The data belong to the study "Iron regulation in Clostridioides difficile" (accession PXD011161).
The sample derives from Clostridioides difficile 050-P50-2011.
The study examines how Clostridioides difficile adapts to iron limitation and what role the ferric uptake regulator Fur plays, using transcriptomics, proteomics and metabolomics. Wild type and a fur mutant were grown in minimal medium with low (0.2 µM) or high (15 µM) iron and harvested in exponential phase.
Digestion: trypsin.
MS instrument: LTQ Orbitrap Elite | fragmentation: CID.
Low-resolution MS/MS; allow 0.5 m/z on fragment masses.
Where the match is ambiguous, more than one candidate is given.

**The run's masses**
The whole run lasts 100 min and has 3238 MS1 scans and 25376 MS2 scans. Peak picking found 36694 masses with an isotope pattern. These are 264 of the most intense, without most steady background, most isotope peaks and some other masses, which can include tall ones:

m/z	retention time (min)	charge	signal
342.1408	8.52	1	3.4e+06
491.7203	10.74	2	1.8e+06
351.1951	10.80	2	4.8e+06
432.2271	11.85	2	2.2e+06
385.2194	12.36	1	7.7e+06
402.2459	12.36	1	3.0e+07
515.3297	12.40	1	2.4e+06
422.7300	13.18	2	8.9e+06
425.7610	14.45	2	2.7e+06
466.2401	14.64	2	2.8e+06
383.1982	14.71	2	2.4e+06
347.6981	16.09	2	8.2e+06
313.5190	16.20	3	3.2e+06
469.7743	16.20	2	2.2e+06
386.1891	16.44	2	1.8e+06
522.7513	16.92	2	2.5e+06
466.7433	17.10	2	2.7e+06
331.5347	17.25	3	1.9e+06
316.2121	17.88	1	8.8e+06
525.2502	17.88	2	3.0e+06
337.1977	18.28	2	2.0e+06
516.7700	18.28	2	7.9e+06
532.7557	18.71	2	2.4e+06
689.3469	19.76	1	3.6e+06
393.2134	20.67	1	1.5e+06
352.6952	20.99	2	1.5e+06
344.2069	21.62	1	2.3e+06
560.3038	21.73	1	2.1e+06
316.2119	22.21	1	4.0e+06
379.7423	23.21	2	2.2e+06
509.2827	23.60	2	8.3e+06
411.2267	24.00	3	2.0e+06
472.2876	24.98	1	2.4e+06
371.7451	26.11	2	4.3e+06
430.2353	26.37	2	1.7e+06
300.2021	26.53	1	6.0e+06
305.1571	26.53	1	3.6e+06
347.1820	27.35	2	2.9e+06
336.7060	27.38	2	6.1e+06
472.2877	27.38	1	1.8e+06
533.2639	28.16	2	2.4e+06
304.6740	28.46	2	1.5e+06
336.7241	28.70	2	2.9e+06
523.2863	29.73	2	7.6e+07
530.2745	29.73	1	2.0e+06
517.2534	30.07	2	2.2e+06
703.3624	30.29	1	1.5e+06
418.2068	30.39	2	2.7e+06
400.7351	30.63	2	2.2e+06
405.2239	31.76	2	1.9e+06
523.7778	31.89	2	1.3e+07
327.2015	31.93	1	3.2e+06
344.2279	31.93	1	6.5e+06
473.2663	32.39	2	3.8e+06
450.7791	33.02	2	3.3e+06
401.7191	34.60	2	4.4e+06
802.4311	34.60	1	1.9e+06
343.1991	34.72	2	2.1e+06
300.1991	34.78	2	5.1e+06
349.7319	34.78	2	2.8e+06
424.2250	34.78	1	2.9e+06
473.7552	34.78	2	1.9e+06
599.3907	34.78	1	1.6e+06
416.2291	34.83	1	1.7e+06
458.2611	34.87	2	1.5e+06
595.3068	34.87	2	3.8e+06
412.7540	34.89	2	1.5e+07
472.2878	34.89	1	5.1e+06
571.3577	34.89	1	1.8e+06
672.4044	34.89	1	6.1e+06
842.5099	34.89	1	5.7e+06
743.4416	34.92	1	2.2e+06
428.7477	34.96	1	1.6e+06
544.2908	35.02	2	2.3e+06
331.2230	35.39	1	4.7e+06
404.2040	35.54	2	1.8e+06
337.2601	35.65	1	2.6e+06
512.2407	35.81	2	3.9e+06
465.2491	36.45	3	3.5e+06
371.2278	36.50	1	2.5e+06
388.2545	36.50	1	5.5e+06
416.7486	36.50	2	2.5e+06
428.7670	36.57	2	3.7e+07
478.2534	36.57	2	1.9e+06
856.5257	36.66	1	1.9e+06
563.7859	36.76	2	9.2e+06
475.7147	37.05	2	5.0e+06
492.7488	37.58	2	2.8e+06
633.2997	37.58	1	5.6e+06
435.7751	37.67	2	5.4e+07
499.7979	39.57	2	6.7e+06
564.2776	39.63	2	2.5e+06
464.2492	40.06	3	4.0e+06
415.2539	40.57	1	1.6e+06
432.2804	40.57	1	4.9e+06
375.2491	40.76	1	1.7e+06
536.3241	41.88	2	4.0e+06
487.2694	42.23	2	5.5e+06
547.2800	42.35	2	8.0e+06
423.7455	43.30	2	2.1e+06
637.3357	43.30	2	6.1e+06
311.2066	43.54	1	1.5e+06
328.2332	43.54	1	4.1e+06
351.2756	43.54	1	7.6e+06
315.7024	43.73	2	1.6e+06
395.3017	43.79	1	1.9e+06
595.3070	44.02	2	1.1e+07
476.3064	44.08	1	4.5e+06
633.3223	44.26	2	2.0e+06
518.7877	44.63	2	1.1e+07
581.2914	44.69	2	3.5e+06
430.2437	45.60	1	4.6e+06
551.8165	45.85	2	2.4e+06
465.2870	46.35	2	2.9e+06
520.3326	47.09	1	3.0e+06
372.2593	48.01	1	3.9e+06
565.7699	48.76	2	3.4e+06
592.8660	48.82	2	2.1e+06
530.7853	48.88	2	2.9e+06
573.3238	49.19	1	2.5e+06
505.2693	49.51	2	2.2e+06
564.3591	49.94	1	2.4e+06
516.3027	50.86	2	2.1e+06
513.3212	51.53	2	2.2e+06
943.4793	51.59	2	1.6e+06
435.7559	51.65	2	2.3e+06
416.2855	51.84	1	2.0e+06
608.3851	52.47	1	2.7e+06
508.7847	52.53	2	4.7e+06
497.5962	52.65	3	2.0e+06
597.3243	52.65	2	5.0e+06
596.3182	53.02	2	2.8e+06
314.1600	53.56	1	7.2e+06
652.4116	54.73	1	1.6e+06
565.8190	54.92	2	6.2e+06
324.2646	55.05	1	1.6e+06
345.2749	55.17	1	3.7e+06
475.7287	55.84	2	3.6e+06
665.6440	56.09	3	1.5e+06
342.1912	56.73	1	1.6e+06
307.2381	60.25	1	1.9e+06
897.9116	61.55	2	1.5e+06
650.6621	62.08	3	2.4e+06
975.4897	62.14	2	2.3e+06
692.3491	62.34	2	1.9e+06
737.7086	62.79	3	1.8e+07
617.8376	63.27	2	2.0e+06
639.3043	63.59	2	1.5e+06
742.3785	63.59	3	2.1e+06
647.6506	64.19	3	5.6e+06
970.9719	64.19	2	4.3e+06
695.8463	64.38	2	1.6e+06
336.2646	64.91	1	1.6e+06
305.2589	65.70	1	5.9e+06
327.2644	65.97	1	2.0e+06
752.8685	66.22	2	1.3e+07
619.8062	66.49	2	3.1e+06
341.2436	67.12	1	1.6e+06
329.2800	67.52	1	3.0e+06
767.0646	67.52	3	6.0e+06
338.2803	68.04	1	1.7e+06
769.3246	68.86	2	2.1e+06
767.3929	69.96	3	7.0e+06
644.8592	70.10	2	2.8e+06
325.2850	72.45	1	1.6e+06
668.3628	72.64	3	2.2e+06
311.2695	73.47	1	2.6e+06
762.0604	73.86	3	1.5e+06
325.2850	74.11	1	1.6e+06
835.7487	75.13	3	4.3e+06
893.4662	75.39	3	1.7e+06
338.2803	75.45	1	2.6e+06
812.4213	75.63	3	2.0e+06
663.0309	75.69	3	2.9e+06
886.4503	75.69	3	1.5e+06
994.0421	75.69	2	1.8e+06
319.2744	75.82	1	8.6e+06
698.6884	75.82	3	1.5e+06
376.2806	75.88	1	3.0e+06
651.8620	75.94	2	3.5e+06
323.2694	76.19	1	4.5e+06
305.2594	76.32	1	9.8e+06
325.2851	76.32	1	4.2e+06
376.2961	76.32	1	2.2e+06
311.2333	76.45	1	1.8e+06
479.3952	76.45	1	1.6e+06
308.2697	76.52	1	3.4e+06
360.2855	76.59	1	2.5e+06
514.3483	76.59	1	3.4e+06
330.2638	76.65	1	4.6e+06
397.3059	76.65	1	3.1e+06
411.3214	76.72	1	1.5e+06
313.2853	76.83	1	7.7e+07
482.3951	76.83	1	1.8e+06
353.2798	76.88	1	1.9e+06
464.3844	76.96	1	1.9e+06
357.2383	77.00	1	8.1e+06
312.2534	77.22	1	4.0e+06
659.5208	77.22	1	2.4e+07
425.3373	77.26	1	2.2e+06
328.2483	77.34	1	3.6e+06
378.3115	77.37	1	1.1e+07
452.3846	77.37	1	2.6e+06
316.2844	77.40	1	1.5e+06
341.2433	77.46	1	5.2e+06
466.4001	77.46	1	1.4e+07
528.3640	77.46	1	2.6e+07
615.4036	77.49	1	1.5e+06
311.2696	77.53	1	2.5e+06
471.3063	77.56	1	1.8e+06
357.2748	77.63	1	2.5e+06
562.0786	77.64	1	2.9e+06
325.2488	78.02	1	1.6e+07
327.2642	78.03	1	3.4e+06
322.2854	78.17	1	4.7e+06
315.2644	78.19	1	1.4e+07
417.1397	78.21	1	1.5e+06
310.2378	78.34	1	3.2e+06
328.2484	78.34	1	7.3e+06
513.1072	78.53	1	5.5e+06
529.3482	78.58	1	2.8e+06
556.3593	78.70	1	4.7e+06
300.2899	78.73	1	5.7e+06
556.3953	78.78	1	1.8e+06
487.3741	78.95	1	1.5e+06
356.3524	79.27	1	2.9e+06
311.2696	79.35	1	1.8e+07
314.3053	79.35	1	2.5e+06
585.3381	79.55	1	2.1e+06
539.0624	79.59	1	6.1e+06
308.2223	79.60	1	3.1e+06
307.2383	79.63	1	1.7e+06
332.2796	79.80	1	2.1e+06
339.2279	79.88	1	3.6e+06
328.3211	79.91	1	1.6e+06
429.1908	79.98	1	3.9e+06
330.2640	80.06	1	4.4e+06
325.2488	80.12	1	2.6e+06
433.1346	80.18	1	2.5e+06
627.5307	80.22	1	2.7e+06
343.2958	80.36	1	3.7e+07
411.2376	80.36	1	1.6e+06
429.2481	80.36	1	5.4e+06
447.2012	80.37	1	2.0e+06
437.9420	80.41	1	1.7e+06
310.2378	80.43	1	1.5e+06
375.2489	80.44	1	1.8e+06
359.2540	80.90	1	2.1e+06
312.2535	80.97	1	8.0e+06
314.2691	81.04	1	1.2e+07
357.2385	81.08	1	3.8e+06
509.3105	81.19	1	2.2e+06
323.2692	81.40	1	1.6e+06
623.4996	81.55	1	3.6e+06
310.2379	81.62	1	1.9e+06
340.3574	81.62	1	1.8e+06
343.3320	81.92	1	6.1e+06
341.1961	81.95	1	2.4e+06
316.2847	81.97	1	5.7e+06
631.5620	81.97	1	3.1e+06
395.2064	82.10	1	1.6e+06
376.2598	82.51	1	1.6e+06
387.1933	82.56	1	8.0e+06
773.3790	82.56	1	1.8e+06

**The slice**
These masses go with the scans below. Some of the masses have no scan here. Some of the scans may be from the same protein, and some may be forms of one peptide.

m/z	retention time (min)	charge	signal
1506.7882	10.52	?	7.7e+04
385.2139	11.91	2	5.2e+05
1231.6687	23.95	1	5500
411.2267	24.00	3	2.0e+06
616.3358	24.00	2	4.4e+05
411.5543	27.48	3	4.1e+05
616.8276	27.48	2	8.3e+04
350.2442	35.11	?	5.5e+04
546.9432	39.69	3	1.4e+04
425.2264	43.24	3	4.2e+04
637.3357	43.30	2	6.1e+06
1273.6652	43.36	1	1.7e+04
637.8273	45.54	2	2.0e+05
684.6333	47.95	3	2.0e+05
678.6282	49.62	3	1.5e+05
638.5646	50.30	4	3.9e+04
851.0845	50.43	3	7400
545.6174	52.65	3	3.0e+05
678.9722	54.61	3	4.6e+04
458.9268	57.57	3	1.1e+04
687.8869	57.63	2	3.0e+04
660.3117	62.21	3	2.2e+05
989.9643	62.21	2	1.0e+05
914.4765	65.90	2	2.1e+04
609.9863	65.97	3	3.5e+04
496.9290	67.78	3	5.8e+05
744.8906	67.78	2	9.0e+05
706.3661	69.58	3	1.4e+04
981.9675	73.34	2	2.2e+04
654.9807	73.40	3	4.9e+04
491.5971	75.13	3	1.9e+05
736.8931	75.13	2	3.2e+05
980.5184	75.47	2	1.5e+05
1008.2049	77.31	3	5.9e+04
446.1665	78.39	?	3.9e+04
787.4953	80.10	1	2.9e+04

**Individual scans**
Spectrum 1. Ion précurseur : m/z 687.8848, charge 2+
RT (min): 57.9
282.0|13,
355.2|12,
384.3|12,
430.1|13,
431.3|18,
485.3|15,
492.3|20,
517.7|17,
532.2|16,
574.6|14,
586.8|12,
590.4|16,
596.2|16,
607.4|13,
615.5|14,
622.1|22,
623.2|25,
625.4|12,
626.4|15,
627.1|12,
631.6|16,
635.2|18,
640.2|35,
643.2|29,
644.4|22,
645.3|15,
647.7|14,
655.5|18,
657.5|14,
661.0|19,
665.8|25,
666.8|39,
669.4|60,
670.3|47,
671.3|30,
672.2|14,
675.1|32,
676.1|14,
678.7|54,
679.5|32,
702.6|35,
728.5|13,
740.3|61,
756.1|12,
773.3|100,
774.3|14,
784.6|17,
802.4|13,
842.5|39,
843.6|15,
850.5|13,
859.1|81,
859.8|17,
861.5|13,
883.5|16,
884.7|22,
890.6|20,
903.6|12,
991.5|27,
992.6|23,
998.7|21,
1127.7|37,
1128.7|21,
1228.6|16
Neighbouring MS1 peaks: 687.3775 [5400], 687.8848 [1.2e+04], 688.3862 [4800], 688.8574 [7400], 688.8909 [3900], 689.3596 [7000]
Assignments: b4 384.3 | b5 485.3 | y4 492.3 | b7 655.5 | precursor-H2O 2+ 678.7 | b9 883.5 | y8 890.6 | y9 991.5 | b12 1228.6
Best candidate: ALQATGLEVTMIK
P(correct): 0.95
Protein: Small ribosomal subunit protein uS11 (rpsK, Q18CI7)

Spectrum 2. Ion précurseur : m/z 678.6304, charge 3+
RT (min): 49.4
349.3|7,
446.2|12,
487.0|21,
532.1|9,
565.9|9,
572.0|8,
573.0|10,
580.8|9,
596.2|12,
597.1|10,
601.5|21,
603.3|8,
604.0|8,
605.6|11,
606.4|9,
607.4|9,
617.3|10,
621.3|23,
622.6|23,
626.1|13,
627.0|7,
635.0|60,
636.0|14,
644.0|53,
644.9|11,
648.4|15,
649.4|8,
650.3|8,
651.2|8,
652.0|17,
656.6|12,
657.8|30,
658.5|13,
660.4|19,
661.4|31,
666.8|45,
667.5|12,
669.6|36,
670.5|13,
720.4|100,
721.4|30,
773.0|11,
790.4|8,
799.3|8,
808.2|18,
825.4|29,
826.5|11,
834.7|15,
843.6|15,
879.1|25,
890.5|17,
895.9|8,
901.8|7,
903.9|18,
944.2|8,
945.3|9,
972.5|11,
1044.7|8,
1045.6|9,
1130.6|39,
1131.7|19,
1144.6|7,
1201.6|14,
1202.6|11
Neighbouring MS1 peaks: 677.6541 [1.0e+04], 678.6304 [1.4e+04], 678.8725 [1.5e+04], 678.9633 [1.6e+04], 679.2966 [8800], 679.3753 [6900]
Assignments: y3 349.3 | b9 2+ 487.0 | y11 2+ 532.1 | b11 2+ 573.0 | b12 2+ 601.5 | b6-H2O 603.3 | y12 2+ 605.6 | y6 606.4 | b6 621.3 | b13 2+ 657.8 | b7-NH3 661.4 | y7 720.4 | y7 iso1 721.4 | b8 825.4 | b8 iso1 826.5 | b17 2+ 843.6 | b18 2+ 879.1 | y9 890.5 | b9 972.5 | b11 1144.6 | b12 1201.6 | b12 iso1 1202.6
Best candidate: EN[-17.0265]GHTVGFM[+15.9949]GDGINDAAAMK
P(correct): 0.60
Protein: Magnesium-transporting ATPase, P-type 1 (mgtA, Q180M0), if the peptide is right

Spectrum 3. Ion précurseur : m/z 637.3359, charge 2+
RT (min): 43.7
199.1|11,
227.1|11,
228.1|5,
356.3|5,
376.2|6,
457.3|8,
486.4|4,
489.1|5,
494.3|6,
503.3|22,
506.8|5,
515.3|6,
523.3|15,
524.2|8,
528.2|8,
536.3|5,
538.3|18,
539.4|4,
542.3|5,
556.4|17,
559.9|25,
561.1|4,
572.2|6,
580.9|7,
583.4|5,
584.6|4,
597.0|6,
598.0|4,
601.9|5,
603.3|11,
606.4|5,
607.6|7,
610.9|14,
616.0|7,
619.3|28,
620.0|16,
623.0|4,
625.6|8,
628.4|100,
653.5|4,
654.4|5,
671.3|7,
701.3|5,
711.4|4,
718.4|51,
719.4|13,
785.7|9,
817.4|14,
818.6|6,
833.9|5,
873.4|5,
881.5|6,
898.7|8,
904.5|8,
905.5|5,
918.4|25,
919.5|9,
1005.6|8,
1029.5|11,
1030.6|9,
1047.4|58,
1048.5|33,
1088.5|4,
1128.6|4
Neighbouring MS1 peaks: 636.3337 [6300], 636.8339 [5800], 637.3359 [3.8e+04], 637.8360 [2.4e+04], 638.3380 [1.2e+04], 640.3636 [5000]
Assignments: a2 199.1 | b2 227.1 | b3 356.3 | y3 376.2 | b4 457.3 | y4 489.1 | b5-H2O 538.3 | b5-H2O iso1 539.4 | b5 556.4 | y10 2+ 580.9 | y5 603.3 | precursor-H2O 2+ 628.4 | b6 671.3 | y6-NH3 701.3 | y6 718.4 | y6 iso1 719.4 | y7 817.4 | y7 iso1 818.6 | b8-NH3 881.5 | y8 918.4 | y8 iso1 919.5 | y9-H2O 1029.5 | y9-H2O iso1 1030.6 | y9 1047.4 | y9 iso1 1048.5
Best candidate: ILETVDNLNDK
P(correct): 0.99
Protein: Magnesium-transporting ATPase, P-type 1 (mgtA, Q180M0)

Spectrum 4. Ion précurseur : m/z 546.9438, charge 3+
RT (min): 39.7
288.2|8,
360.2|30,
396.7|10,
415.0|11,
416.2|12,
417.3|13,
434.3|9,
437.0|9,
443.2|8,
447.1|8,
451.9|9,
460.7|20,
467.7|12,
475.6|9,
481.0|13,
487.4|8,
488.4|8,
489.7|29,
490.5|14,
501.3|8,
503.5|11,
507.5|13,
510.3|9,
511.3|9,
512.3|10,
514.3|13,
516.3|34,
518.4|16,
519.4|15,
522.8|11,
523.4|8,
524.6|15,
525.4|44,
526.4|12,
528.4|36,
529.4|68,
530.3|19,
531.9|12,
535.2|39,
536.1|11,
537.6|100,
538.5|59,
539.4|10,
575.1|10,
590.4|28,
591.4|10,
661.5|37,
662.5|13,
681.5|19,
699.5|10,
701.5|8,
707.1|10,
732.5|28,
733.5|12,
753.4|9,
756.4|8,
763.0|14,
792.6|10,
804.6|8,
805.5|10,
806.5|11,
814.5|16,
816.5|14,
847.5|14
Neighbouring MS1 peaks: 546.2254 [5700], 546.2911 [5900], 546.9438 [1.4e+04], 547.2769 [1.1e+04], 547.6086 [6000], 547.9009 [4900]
Assignments: b10-H2O 2+ 516.3 | b10 2+ 525.4 | y6 590.4 | y6 iso1 591.4 | y7 661.5 | y7 iso1 662.5 | b7-H2O 701.5 | y8 792.6 | b8 847.5
Best candidate: KSTPFASQMAAETAAK
P(correct): 0.90
Protein: Small ribosomal subunit protein uS11 (rpsK, Q18CI7)

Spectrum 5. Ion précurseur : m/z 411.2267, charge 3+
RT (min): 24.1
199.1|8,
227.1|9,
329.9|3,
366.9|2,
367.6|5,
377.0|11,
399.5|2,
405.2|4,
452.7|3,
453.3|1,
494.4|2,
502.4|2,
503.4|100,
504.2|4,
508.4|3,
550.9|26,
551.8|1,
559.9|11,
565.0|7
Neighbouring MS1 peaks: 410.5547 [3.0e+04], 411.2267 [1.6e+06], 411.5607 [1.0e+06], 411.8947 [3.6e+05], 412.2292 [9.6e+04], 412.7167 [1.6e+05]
Assignments: a2 199.1 | b2 227.1 | precursor-H2O 3+ 405.2 | y8 2+ 452.7 | y9-H2O 2+ 494.4 | y4 or y9 2+ 503.4 | y10-H2O 2+ 550.9 | y10 2+ 559.9
Best candidate: ILTGDNDKVTR
P(correct): 0.95
Protein: Magnesium-transporting ATPase, P-type 1 (mgtA, Q180M0)

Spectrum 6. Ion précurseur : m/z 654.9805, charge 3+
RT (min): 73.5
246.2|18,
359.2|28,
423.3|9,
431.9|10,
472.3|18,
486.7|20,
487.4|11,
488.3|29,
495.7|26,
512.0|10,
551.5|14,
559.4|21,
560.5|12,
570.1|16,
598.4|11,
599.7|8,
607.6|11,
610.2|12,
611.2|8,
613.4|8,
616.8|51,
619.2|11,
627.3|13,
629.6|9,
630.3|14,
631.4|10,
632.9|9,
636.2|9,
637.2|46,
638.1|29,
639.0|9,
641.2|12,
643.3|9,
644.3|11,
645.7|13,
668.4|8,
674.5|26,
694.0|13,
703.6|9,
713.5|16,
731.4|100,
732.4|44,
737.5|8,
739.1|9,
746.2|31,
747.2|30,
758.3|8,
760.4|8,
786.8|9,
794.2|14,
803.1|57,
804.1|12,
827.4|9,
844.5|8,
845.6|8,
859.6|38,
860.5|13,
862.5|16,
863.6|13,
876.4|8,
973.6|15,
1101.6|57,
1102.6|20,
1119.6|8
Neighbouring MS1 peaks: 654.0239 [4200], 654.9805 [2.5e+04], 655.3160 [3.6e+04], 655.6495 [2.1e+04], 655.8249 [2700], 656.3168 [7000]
Assignments: y2 or b2 246.2 | b3 or y3 359.2 | y8 2+ 431.9 | b4 472.3 | y4 488.3 | b10 2+ or y10-H2O 2+ 551.5 | y5 559.4 | b11 2+ or y11 2+ 616.8 | b12 2+ 645.7 | y6 or y12 2+ 674.5 | b13-H2O 2+ 694.0 | b7-H2O or y7-H2O 713.5 | y7 or b7 731.4 | y14-H2O 2+ 737.5 | y14 2+ 746.2 | y15 2+ or b15 2+ 803.1 | b8-NH3 827.4 | b8 844.5 | y16 2+ or b16 2+ 859.6 | y8 862.5 | b9 973.6 | b10 1101.6 | b10 iso1 1102.6 | y10 1119.6
Best candidate: NMLLGSDLEQMGDAELAR
P(correct): 0.99
Protein: Magnesium-transporting ATPase, P-type 1 (mgtA, Q180M0)

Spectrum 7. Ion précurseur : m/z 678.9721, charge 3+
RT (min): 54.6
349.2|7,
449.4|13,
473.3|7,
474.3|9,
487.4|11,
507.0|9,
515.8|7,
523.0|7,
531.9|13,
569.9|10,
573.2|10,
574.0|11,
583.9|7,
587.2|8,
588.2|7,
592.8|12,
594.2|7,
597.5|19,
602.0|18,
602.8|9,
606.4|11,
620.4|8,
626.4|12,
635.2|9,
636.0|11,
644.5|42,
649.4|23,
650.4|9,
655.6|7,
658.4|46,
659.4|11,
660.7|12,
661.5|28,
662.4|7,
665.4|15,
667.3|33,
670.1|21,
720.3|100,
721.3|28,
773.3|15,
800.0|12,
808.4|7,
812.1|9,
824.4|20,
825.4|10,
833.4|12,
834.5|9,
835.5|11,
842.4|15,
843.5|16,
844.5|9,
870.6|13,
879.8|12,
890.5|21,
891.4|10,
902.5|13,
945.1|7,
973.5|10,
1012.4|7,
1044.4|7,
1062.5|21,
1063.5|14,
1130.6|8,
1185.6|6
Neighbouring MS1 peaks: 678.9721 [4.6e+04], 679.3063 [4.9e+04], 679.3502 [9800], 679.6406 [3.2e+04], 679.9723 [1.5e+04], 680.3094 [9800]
Assignments: y3 349.2 | y5-H2O 473.3 | b9 2+ 487.4 | b10 2+ 515.8 | y11-H2O 2+ 523.0 | y11 2+ 531.9 | b11 2+ or y17-H2O 3+ 573.2 | b12-H2O 2+ 592.8 | y12 2+ 597.5 | b12 2+ 602.0 | y6 606.4 | b6-H2O 620.4 | b13-H2O 2+ 649.4 | b13 2+ 658.4 | a7 667.3 | y7 720.3 | y7 iso1 721.3 | b16 2+ 808.4 | b8-H2O 824.4 | y8 833.4 | b8 842.4 | y9 890.5 | y9 iso1 891.4 | b9 973.5 | b10-H2O 1012.4 | y11-H2O 1044.4 | y11 1062.5 | y11 iso1 1063.5
Best candidate: ENGHTVGFMGDGINDAAAMK
P(correct): 0.99
Protein: Magnesium-transporting ATPase, P-type 1 (mgtA, Q180M0)

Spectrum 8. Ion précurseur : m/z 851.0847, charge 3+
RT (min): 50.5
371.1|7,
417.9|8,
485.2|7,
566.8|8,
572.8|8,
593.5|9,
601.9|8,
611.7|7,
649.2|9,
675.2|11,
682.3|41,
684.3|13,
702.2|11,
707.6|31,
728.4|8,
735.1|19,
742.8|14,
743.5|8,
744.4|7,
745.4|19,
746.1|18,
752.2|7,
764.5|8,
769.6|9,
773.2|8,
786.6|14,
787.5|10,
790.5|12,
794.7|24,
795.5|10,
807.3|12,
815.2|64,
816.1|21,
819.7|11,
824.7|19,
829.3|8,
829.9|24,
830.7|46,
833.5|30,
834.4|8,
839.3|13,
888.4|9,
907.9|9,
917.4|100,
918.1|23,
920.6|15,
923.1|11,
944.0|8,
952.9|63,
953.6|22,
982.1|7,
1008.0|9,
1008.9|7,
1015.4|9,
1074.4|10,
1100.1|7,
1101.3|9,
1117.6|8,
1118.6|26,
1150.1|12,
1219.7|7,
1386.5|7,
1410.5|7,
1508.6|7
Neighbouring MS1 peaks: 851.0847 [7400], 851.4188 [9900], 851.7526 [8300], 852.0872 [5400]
Assignments: y12 2+ 601.9 | y19 3+ 611.7 | b14 2+ 675.2 | y14 2+ 707.6 | y15 2+ 742.8 | y23 3+ 745.4 | b24 3+ 769.6 | y16 2+ 786.6 | y24 3+ 794.7 | y17 2+ 815.2 | y8 or y18 2+ 888.4 | y19 2+ 917.4 | y20 2+ 952.9 | y22 2+ 1074.4 | y23 2+ 1117.6
Best candidate: GLFSNEAGM[+15.9949]GSAPNAAATAHVTHPVK
P(correct): 0.90
Protein: Sodium:amino acid symporter (NCTC13307_02178, A0A381IAC5)

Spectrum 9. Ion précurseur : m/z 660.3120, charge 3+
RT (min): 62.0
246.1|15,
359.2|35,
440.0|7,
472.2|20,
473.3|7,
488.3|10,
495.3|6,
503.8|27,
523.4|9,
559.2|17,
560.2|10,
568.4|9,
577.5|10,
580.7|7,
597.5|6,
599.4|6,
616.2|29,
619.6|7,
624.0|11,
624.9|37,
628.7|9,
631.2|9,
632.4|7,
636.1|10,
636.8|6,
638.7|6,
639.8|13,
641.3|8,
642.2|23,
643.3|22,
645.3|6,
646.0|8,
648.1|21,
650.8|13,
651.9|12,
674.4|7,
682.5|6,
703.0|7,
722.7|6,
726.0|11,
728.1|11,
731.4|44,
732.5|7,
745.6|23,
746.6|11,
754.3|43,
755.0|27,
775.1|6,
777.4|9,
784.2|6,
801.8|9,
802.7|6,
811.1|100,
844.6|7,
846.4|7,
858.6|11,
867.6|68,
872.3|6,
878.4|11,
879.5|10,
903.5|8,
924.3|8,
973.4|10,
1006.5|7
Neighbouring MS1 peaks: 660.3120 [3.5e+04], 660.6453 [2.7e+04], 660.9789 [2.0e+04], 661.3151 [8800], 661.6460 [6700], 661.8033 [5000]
Against scan 6, the neutral mass is about 15.99 Da heavier. Shared peaks include scan 6's b4, b9, y4 and y5. Shifted by that mass, divided by the ion's charge: that scan's y8 to 878.4, y14 2+ to 754.3.
Assignments: b2 or y2 246.1 | b3 or y3 359.2 | b4 472.2 | b4 iso1 473.3 | y4 488.3 | y9 2+ 503.8 | y5 559.2 | y10 2+ 568.4 | b11 2+ or y11 2+ 624.9 | y6 674.4 | y12 2+ 682.5 | y13 2+ 726.0 | y7 731.4 | y7 iso1 732.5 | y14 2+ 754.3 | b15-H2O 2+ or y15-H2O 2+ 801.8 | y15 2+ or b15 2+ 811.1 | y16-H2O 2+ or b16-H2O 2+ 858.6 | y16 2+ or b16 2+ 867.6 | y8 878.4 | b9 973.4 | y9 1006.5
Best candidate: NMLLGSDLEQM[+15.9949]GDAELAR
P(correct): 0.99
Protein: Magnesium-transporting ATPase, P-type 1 (mgtA, Q180M0)

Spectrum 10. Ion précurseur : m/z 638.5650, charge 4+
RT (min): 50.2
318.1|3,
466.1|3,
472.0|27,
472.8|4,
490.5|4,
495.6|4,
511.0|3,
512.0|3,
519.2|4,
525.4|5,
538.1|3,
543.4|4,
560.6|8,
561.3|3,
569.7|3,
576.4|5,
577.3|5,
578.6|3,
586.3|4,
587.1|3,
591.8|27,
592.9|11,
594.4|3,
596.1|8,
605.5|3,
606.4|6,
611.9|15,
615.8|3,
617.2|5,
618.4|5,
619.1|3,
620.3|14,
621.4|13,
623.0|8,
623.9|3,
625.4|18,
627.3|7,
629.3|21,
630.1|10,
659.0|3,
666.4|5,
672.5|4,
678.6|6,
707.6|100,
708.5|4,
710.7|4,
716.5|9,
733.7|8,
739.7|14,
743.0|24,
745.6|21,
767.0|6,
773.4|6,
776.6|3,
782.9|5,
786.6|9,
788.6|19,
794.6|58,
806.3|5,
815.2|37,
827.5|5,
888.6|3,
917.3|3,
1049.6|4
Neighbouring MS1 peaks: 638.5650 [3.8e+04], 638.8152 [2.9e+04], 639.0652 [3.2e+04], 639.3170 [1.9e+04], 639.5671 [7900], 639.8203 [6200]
The same neutral mass as scan 8, in a different charge state and at about the same time. Recurring here: scan 8's y14 2+, y15 2+, y16 2+, y17 2+, y19 3+, y23 3+ and y24 3+.
Assignments: b3 318.1 | y14 3+ 472.0 | b5 519.2 | y19 3+ 611.9 | a6 620.3 | y13 2+ 659.0 | y14 2+ 707.6 | y22 3+ 716.5 | y15 2+ 743.0 | y23 3+ 745.6 | y16 2+ 786.6 | y24 3+ 794.6 | y17 2+ 815.2
Best candidate: GLFSNEAGM[+15.9949]GSAPNAAATAHVTHPVK
P(correct): 0.99
Protein: Sodium:amino acid symporter (NCTC13307_02178, A0A381IAC5)

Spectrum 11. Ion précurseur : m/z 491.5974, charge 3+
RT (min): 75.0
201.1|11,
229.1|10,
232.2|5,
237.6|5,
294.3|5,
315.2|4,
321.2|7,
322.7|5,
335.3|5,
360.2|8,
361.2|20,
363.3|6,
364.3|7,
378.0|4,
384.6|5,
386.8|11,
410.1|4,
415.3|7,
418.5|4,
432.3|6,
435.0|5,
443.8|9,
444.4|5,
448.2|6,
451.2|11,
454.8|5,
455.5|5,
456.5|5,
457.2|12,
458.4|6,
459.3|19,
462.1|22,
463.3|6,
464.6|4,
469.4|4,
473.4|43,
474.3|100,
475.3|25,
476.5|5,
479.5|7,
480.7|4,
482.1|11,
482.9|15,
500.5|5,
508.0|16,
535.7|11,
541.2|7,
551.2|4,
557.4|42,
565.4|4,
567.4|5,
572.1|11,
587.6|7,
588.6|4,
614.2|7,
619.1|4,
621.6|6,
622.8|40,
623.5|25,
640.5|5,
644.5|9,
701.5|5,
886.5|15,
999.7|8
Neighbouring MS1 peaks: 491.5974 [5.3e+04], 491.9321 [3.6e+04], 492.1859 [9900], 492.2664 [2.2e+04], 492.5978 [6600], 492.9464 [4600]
Assignments: a2 201.1 | b2 229.1 | y2 232.2 | y5 2+ 294.3 | y6 2+ 322.7 | b3 360.2 | y3 361.2 | y7 2+ 386.8 | b7 2+ 415.3 | b8 2+ 443.8 | y8 2+ 451.2 | y4-NH3 457.2 | b4 459.3 | y4 474.3 | y4 iso1 475.3 | b9 2+ 500.5 | y9 2+ 508.0 | y10 2+ 557.4 | y11 2+ 622.8 | y6 644.5 | b6 701.5 | b8 886.5 | b9 999.7
Best candidate: DLMVLEQGIIEGR
P(correct): 0.99
Protein: Magnesium-transporting ATPase, P-type 1 (mgtA, Q180M0)

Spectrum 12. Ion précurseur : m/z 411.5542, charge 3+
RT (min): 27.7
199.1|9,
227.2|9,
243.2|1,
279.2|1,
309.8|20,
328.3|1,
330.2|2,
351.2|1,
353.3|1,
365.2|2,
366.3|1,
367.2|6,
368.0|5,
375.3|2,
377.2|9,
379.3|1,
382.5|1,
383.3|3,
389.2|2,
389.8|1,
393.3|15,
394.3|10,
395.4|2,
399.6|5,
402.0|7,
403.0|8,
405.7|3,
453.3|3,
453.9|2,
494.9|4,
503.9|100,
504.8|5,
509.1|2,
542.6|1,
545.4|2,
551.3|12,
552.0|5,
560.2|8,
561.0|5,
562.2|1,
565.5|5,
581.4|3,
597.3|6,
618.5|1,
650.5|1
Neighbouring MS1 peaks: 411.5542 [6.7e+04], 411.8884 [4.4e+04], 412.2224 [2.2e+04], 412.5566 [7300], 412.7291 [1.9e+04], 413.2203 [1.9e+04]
Assignments: a2 199.1 | b2 227.2 | y5 2+ 309.8 | precursor-H2O 3+ 405.7 | y8 2+ 453.3 | y9 2+ 503.9 | y10-H2O 2+ 551.3 | b6-H2O 597.3
Best candidate: ILTGDN[+0.9840]DKVTR
P(correct): 0.98
Protein: Magnesium-transporting ATPase, P-type 1 (mgtA, Q180M0)

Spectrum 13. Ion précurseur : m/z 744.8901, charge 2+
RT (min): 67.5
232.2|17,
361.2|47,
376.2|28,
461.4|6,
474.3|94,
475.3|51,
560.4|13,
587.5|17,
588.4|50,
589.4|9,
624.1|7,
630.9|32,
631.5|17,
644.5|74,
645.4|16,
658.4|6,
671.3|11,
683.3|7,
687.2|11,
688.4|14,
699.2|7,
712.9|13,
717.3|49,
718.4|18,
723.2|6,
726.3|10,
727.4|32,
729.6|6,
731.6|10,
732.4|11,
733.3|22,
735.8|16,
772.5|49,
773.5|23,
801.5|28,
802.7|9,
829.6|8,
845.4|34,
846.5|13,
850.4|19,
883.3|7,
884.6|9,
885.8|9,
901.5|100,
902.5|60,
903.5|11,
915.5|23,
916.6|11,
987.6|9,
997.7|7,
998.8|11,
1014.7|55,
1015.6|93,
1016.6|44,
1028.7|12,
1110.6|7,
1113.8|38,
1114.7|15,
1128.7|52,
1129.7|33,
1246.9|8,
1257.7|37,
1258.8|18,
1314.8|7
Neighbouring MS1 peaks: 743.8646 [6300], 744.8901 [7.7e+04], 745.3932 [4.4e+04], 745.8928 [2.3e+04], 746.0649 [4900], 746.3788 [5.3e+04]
Against scan 11, this peptide measures about 16.00 Da heavier. Recurring here: that scan's y2, y3, y4 and y6. Moved by the same mass, divided by the ion's charge: scan 11's b3 to 376.2, b6 to 717.3, b9 to 1015.6, y11 2+ to 630.9.
Assignments: y2 232.2 | y3 361.2 | b3 376.2 | y4 474.3 | a5 560.4 | y5 587.5 | b5 588.4 | b5 iso1 589.4 | y11 2+ 630.9 | y6 644.5 | y6 iso1 645.4 | b6 717.3 | b6 iso1 718.4 | precursor-H2O 2+ 735.8 | y7 772.5 | y7 iso1 773.5 | b7 845.4 | b7 iso1 846.5 | b8-H2O or y8-NH3 884.6 | y8 901.5 | a9 987.6 | y9 1014.7 | b9 1015.6 | b9 iso1 1016.6 | b10-H2O 1110.6 | y10 1113.8 | y10 iso1 1114.7 | b10 1128.7 | b10 iso1 1129.7 | b11 1257.7 | b11 iso1 1258.8 | b12 1314.8
Best candidate: DLM[+15.9949]VLEQGIIEGR
P(correct): 0.99
Protein: Magnesium-transporting ATPase, P-type 1 (mgtA, Q180M0)

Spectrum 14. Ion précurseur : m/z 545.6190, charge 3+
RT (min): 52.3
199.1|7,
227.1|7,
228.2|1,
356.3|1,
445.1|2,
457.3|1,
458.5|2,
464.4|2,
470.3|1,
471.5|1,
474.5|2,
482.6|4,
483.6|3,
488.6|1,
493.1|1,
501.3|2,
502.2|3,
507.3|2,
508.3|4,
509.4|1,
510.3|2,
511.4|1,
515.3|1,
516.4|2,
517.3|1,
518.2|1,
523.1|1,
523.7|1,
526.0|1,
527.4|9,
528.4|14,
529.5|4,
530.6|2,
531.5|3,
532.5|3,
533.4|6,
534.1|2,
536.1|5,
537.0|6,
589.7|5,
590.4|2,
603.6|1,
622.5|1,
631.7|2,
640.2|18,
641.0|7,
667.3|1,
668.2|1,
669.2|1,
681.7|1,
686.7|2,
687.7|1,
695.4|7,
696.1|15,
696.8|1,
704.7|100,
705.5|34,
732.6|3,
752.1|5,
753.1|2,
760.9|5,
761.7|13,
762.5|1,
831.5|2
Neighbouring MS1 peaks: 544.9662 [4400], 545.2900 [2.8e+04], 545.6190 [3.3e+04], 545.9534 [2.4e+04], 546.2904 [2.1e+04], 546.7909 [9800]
Assignments: a2 199.1 | b2 227.1 | a5 528.4 | y11 2+ 640.2 | y12-H2O 2+ 696.1 | y12 2+ 704.7 | y13 2+ 761.7
Best candidate: ILETVDN[+0.9840]LNDKGFR
P(correct): 0.50
Alternatives: ILETVDNLN[+0.9840]DKGFR, probability 0.40
Protein: Magnesium-transporting ATPase, P-type 1 (mgtA, Q180M0)

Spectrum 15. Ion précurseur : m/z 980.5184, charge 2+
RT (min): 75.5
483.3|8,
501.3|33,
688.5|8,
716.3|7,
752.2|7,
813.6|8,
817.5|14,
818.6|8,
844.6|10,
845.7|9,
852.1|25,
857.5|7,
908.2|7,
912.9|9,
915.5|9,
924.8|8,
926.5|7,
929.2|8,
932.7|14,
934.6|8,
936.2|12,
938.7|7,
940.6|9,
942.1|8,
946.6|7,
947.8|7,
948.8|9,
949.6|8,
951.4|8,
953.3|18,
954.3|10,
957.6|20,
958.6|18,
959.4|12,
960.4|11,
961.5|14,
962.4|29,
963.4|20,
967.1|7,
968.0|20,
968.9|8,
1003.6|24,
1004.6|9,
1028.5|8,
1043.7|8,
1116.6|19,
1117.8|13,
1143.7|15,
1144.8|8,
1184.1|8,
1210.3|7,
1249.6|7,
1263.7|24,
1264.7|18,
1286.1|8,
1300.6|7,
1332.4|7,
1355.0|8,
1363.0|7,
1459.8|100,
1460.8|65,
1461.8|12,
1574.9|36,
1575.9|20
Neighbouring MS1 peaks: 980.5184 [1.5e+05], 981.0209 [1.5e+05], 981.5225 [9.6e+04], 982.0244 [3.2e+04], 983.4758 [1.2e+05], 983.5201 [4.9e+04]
Assignments: b5-H2O 483.3 | b5 501.3 | y6 688.5 | y7 817.5 | y7 iso1 818.6 | b8 844.6 | y15 2+ 852.1 | y8-NH3 915.5 | y8 932.7 | b9-NH3 940.6 | b9 957.6 | y9 1003.6 | y9 iso1 1004.6 | b10 1028.5 | y10 1116.6 | y10 iso1 1117.8 | b11 1143.7 | b11 iso1 1144.8 | y11 1263.7 | y11 iso1 1264.7 | y13 1459.8 | y13 iso1 1460.8 | y14 1574.9 | y14 iso1 1575.9
Best candidate: SGIKDPVFIADEIEGLEK
P(correct): 0.99
Protein: Sodium:amino acid symporter (NCTC13307_02178, A0A381IAC5)

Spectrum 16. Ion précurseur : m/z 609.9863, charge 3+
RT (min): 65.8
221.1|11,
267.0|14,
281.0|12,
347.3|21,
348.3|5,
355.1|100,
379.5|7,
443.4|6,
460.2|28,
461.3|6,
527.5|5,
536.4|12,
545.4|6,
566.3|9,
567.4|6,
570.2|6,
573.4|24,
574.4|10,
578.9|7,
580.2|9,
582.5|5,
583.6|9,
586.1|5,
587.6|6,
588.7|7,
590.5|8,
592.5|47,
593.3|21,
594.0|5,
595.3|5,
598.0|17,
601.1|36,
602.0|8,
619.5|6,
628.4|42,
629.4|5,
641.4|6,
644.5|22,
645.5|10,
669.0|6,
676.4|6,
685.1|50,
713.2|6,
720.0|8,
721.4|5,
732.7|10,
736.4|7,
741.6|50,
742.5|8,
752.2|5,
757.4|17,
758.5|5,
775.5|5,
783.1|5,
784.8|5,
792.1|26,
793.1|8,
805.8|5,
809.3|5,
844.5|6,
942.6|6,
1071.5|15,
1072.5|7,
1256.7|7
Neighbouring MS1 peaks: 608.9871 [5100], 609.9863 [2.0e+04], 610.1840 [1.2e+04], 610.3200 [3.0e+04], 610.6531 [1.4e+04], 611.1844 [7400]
Assignments: y3 347.3 | y7 2+ 379.5 | y4 460.2 | y4 iso1 461.3 | b11 2+ 536.4 | y5 573.4 | y5 iso1 574.4 | b12 2+ 592.5 | b13-H2O 2+ 619.5 | b13 2+ 628.4 | y6 644.5 | y6 iso1 645.5 | y13-H2O 2+ 669.0 | b14 2+ 685.1 | b15-H2O 2+ 732.7 | b15 2+ 741.6 | y7 757.4 | y7 iso1 758.5 | b16-H2O 2+ 783.1 | b16 2+ 792.1 | b9 844.5 | b11 1071.5 | b11 iso1 1072.5
Best candidate: AEGDTGSPEVQIALLTAR
P(correct): 0.90
Protein: Small ribosomal subunit protein uS15 (rpsO, Q18BI0)

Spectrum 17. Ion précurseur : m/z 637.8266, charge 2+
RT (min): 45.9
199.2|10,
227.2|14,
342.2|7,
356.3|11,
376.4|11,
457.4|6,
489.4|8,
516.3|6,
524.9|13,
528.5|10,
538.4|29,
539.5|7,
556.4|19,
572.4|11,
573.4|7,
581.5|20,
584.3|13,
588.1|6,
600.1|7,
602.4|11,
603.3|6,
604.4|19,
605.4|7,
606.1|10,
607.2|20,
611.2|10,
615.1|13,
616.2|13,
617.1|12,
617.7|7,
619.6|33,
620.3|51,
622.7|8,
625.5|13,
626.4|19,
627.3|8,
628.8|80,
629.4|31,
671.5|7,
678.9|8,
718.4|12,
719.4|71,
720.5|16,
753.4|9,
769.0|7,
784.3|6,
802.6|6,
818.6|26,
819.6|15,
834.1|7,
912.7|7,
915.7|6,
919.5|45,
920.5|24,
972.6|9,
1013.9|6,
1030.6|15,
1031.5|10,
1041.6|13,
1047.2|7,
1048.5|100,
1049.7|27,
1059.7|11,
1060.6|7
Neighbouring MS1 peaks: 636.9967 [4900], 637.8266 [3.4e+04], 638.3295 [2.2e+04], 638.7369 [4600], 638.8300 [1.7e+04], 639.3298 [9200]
Compared with scan 3, the neutral mass is about 0.98 Da heavier. Shared peaks include scan 3's b2, b3, b4, b5, b6, y3 and y4.
Assignments: a2 199.2 | b2 227.2 | b3 356.3 | y3 376.4 | b4 457.4 | y4 489.4 | y9 2+ 524.9 | b5-H2O 538.4 | b5-H2O iso1 539.5 | b5 556.4 | y10 2+ 581.5 | y5 604.4 | y5 iso1 605.4 | precursor-H2O 2+ 628.8 | b6 671.5 | y6 719.4 | y6 iso1 720.5 | y7 818.6 | y7 iso1 819.6 | y8 919.5 | y8 iso1 920.5 | y9 1048.5
Best candidate: ILETVDN[+0.9840]LNDK
P(correct): 0.95
Protein: Magnesium-transporting ATPase, P-type 1 (mgtA, Q180M0)

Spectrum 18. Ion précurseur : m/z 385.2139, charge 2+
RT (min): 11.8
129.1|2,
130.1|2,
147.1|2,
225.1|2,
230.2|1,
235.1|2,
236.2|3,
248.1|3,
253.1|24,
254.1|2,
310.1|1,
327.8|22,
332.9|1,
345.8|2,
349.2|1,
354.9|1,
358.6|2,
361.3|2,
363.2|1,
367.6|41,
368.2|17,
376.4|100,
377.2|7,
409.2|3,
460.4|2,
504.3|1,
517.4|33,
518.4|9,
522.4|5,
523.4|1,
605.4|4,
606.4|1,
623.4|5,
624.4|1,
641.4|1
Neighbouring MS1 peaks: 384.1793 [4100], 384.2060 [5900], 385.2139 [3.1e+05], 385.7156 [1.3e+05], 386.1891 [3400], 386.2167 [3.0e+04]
Assignments: y1 147.1 | a2 225.1 | b2-NH3 236.2 | y2 248.1 | b2 253.1 | y6 2+ 327.8 | precursor-H2O 2+ 376.4 | b4 409.2 | y5 517.4 | y5 iso1 518.4 | b5 522.4 | b5 iso1 523.4 | b6-H2O 605.4 | b6-H2O iso1 606.4 | b6 623.4 | b6 iso1 624.4
Best candidate: DHGVITK
P(correct): 0.99
Protein: Magnesium-transporting ATPase, P-type 1 (mgtA, Q180M0)

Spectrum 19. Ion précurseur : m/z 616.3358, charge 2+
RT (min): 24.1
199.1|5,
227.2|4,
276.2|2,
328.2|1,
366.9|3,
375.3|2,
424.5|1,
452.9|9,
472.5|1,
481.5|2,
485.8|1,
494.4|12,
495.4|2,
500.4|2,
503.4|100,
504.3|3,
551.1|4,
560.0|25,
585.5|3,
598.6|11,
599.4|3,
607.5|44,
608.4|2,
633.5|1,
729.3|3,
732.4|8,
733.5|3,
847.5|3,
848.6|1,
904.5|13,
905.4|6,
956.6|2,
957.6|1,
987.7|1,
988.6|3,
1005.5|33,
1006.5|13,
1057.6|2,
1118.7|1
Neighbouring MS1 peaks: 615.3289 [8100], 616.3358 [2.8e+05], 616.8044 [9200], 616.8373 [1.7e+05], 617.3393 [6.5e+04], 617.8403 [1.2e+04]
The same neutral mass as scan 5, at another charge and at about the same time. Shared peaks include scan 5's b2, y8 2+ and y10 2+.
Assignments: a2 199.1 | b2 227.2 | y2 276.2 | y6 2+ 366.9 | y3 375.3 | y8 2+ 452.9 | y9-H2O 2+ 494.4 | y4 503.4 | y4 iso1 504.3 | y10 2+ 560.0 | precursor-H2O 2+ 607.5 | b7 729.3 | y6 732.4 | y6 iso1 733.5 | y7 847.5 | y7 iso1 848.6 | y8 904.5 | y8 iso1 905.4 | b9 956.6 | b9 iso1 957.6 | y9-NH3 988.6 | y9 1005.5 | y9 iso1 1006.5 | b10 1057.6
Best candidate: ILTGDNDKVTR
P(correct): 0.99
Protein: Magnesium-transporting ATPase, P-type 1 (mgtA, Q180M0)

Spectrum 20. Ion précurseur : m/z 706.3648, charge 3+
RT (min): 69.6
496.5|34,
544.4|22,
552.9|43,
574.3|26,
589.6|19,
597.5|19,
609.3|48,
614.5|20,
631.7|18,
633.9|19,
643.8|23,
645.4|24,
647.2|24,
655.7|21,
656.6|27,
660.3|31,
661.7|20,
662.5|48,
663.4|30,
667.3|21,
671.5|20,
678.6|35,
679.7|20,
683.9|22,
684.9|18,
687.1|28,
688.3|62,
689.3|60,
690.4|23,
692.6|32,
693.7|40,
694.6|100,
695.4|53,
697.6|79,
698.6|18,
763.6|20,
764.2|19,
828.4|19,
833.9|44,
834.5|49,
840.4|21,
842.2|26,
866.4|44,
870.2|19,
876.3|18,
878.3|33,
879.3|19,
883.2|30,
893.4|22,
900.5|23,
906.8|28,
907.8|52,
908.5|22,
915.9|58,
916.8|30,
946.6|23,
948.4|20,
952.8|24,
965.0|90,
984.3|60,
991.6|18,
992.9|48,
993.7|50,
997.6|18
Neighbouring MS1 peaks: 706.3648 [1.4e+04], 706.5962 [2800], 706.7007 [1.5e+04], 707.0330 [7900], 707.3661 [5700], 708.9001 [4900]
Assignments: nothing assigned
Best candidate: no reliable match

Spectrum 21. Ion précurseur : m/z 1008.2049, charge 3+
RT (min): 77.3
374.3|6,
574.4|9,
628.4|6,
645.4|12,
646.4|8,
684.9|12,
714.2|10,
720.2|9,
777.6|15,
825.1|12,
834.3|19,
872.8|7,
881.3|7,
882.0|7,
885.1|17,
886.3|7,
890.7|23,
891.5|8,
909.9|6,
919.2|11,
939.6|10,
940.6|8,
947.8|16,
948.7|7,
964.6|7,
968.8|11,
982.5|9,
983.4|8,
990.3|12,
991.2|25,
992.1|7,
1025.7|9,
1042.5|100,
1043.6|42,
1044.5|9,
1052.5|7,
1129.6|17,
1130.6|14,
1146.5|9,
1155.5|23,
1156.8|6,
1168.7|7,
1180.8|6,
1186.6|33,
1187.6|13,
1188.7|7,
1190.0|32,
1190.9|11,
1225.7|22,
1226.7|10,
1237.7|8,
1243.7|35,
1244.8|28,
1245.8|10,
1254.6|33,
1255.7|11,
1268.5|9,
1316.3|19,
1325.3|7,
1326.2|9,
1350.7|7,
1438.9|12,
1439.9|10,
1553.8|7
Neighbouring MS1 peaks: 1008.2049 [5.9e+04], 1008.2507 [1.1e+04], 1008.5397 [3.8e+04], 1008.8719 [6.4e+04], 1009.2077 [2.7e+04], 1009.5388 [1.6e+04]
Assignments: y3 374.3 | y5 574.4 | y6-NH3 628.4 | y6 645.4 | b6 714.2 | b15 2+ 777.6 | b16-H2O 2+ 825.1 | b16 2+ 834.3 | y18 2+ 885.1 | b17 2+ 890.7 | b18-H2O 2+ 909.9 | b18 2+ 919.2 | b19 2+ 947.8 | y20 2+ or b20 2+ 991.2 | y10 1042.5 | y10 iso1 1043.6 | y11 1129.6 | y11 iso1 1130.6 | b11 1155.5 | y12-H2O 1168.7 | b24-H2O 2+ 1180.8 | y12 1186.6 | y12 iso1 1187.6 | b24 2+ 1190.0 | b12-NH3 1237.7 | y13 1243.7 | y13 iso1 1244.8 | b12 1254.6 | b12 iso1 1255.7 | b27-H2O 2+ 1316.3 | b13-NH3 1350.7 | b29 2+ 1438.9 | b15 1553.8
Best candidate: LNELDEGDGVLVLADLLGGSPSNVASLNLK
P(correct): 0.90
Protein: PTS system, mannose/fructose/sorbose IIA component (CD630_02840, Q18D24)

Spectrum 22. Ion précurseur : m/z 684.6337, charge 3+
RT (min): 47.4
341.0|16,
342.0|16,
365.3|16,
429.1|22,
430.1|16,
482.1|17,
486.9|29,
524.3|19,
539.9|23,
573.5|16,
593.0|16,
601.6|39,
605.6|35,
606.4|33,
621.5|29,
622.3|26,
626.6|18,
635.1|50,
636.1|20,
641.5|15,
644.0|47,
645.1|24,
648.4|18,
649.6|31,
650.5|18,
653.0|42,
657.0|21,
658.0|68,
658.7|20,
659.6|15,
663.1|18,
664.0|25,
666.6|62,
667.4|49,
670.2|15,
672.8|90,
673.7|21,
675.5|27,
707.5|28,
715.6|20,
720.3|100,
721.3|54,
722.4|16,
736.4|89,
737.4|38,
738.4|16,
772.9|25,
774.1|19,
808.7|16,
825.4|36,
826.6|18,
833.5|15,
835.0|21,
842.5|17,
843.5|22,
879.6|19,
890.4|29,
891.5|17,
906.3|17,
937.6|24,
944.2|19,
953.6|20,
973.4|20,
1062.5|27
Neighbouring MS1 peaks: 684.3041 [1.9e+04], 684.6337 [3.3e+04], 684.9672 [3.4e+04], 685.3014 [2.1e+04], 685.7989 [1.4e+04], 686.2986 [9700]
Assignments: y3 365.3 | b11 2+ 573.5 | b12 2+ 601.6 | y12 2+ 605.6 | b8 842.5 | y9-NH3 890.4 | y9-NH3 iso1 891.5 | b9 973.4
Best candidate: ENGHTVGFMGDGIN[+0.9840]DAAAM[+15.9949]K
P(correct): 0.45
Alternatives: EN[+0.9840]GHTVGFMGDGINDAAAM[+15.9949]K, probability 0.35; ENGHTVGFMGDGINDAAAM[+15.9949]K as its M+1 isotope, probability 0.15
Protein: Magnesium-transporting ATPase, P-type 1 (mgtA, Q180M0)

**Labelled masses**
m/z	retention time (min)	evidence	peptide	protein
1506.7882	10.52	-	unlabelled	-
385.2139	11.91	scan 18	DHGVITK	mgtA
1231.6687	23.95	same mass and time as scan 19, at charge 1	ILTGDNDKVTR	mgtA
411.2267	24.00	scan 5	ILTGDNDKVTR	mgtA
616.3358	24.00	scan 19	ILTGDNDKVTR	mgtA
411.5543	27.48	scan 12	ILTGDN[+0.9840]DKVTR	mgtA
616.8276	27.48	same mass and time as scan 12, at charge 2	ILTGDN[+0.9840]DKVTR	mgtA
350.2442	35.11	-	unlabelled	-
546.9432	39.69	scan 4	KSTPFASQMAAETAAK	rpsK
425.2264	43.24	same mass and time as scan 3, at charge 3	ILETVDNLNDK	mgtA
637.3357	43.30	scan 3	ILETVDNLNDK	mgtA
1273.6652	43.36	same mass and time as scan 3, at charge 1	ILETVDNLNDK	mgtA
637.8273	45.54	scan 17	ILETVDN[+0.9840]LNDK	mgtA
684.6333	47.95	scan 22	ENGHTVGFMGDGIN[+0.9840]DAAAM[+15.9949]K (modification uncertain)	mgtA
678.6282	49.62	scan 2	EN[-17.0265]GHTVGFM[+15.9949]GDGINDAAAMK (uncertain)	mgtA, if the peptide is right
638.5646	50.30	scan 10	GLFSNEAGM[+15.9949]GSAPNAAATAHVTHPVK	Sodium:amino acid symporter (A0A381IAC5)
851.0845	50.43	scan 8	GLFSNEAGM[+15.9949]GSAPNAAATAHVTHPVK	Sodium:amino acid symporter (A0A381IAC5)
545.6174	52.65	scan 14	ILETVDN[+0.9840]LNDKGFR (site uncertain)	mgtA
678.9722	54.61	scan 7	ENGHTVGFMGDGINDAAAMK	mgtA
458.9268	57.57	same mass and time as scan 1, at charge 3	ALQATGLEVTMIK	rpsK
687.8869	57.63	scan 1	ALQATGLEVTMIK	rpsK
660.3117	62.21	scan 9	NMLLGSDLEQM[+15.9949]GDAELAR	mgtA
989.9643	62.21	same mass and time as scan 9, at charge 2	NMLLGSDLEQM[+15.9949]GDAELAR	mgtA
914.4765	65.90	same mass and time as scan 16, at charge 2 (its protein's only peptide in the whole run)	AEGDTGSPEVQIALLTAR	rpsO (rests on one peptide)
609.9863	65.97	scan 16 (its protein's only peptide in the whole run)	AEGDTGSPEVQIALLTAR	rpsO (rests on one peptide)
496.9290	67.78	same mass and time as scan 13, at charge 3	DLM[+15.9949]VLEQGIIEGR	mgtA
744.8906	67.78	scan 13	DLM[+15.9949]VLEQGIIEGR	mgtA
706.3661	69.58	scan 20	unlabelled	-
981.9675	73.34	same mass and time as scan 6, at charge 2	NMLLGSDLEQMGDAELAR	mgtA
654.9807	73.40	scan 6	NMLLGSDLEQMGDAELAR	mgtA
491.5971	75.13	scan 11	DLMVLEQGIIEGR	mgtA
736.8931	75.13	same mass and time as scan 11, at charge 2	DLMVLEQGIIEGR	mgtA
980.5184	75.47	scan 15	SGIKDPVFIADEIEGLEK	Sodium:amino acid symporter (A0A381IAC5)
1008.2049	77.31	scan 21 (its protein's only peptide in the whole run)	LNELDEGDGVLVLADLLGGSPSNVASLNLK	PTS system, mannose/fructose/sorbose IIA component (Q18D24) (rests on one peptide)
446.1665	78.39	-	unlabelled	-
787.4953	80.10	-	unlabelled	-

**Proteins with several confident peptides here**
- Scans 1 and 4: 2 peptides of Small ribosomal subunit protein uS11 (rpsK, Q18CI7). These scans cover residues 60-75 and 102-114 of its 132 residues.
- Scans 3, 5, 6, 7, 9, 11, 12, 13, 14, 17, 18, 19 and 22: 7 peptides of Magnesium-transporting ATPase, P-type 1 (mgtA, Q180M0). These scans cover residues 497-510, 559-576, 588-605, 630-649 and 676-688 of its 921 residues. Scan 2 may belong here too.
- Scans 8, 10 and 15: 2 peptides of Sodium:amino acid symporter (NCTC13307_02178, A0A381IAC5). These scans cover residues 276-301 and 452-469 of its 483 residues.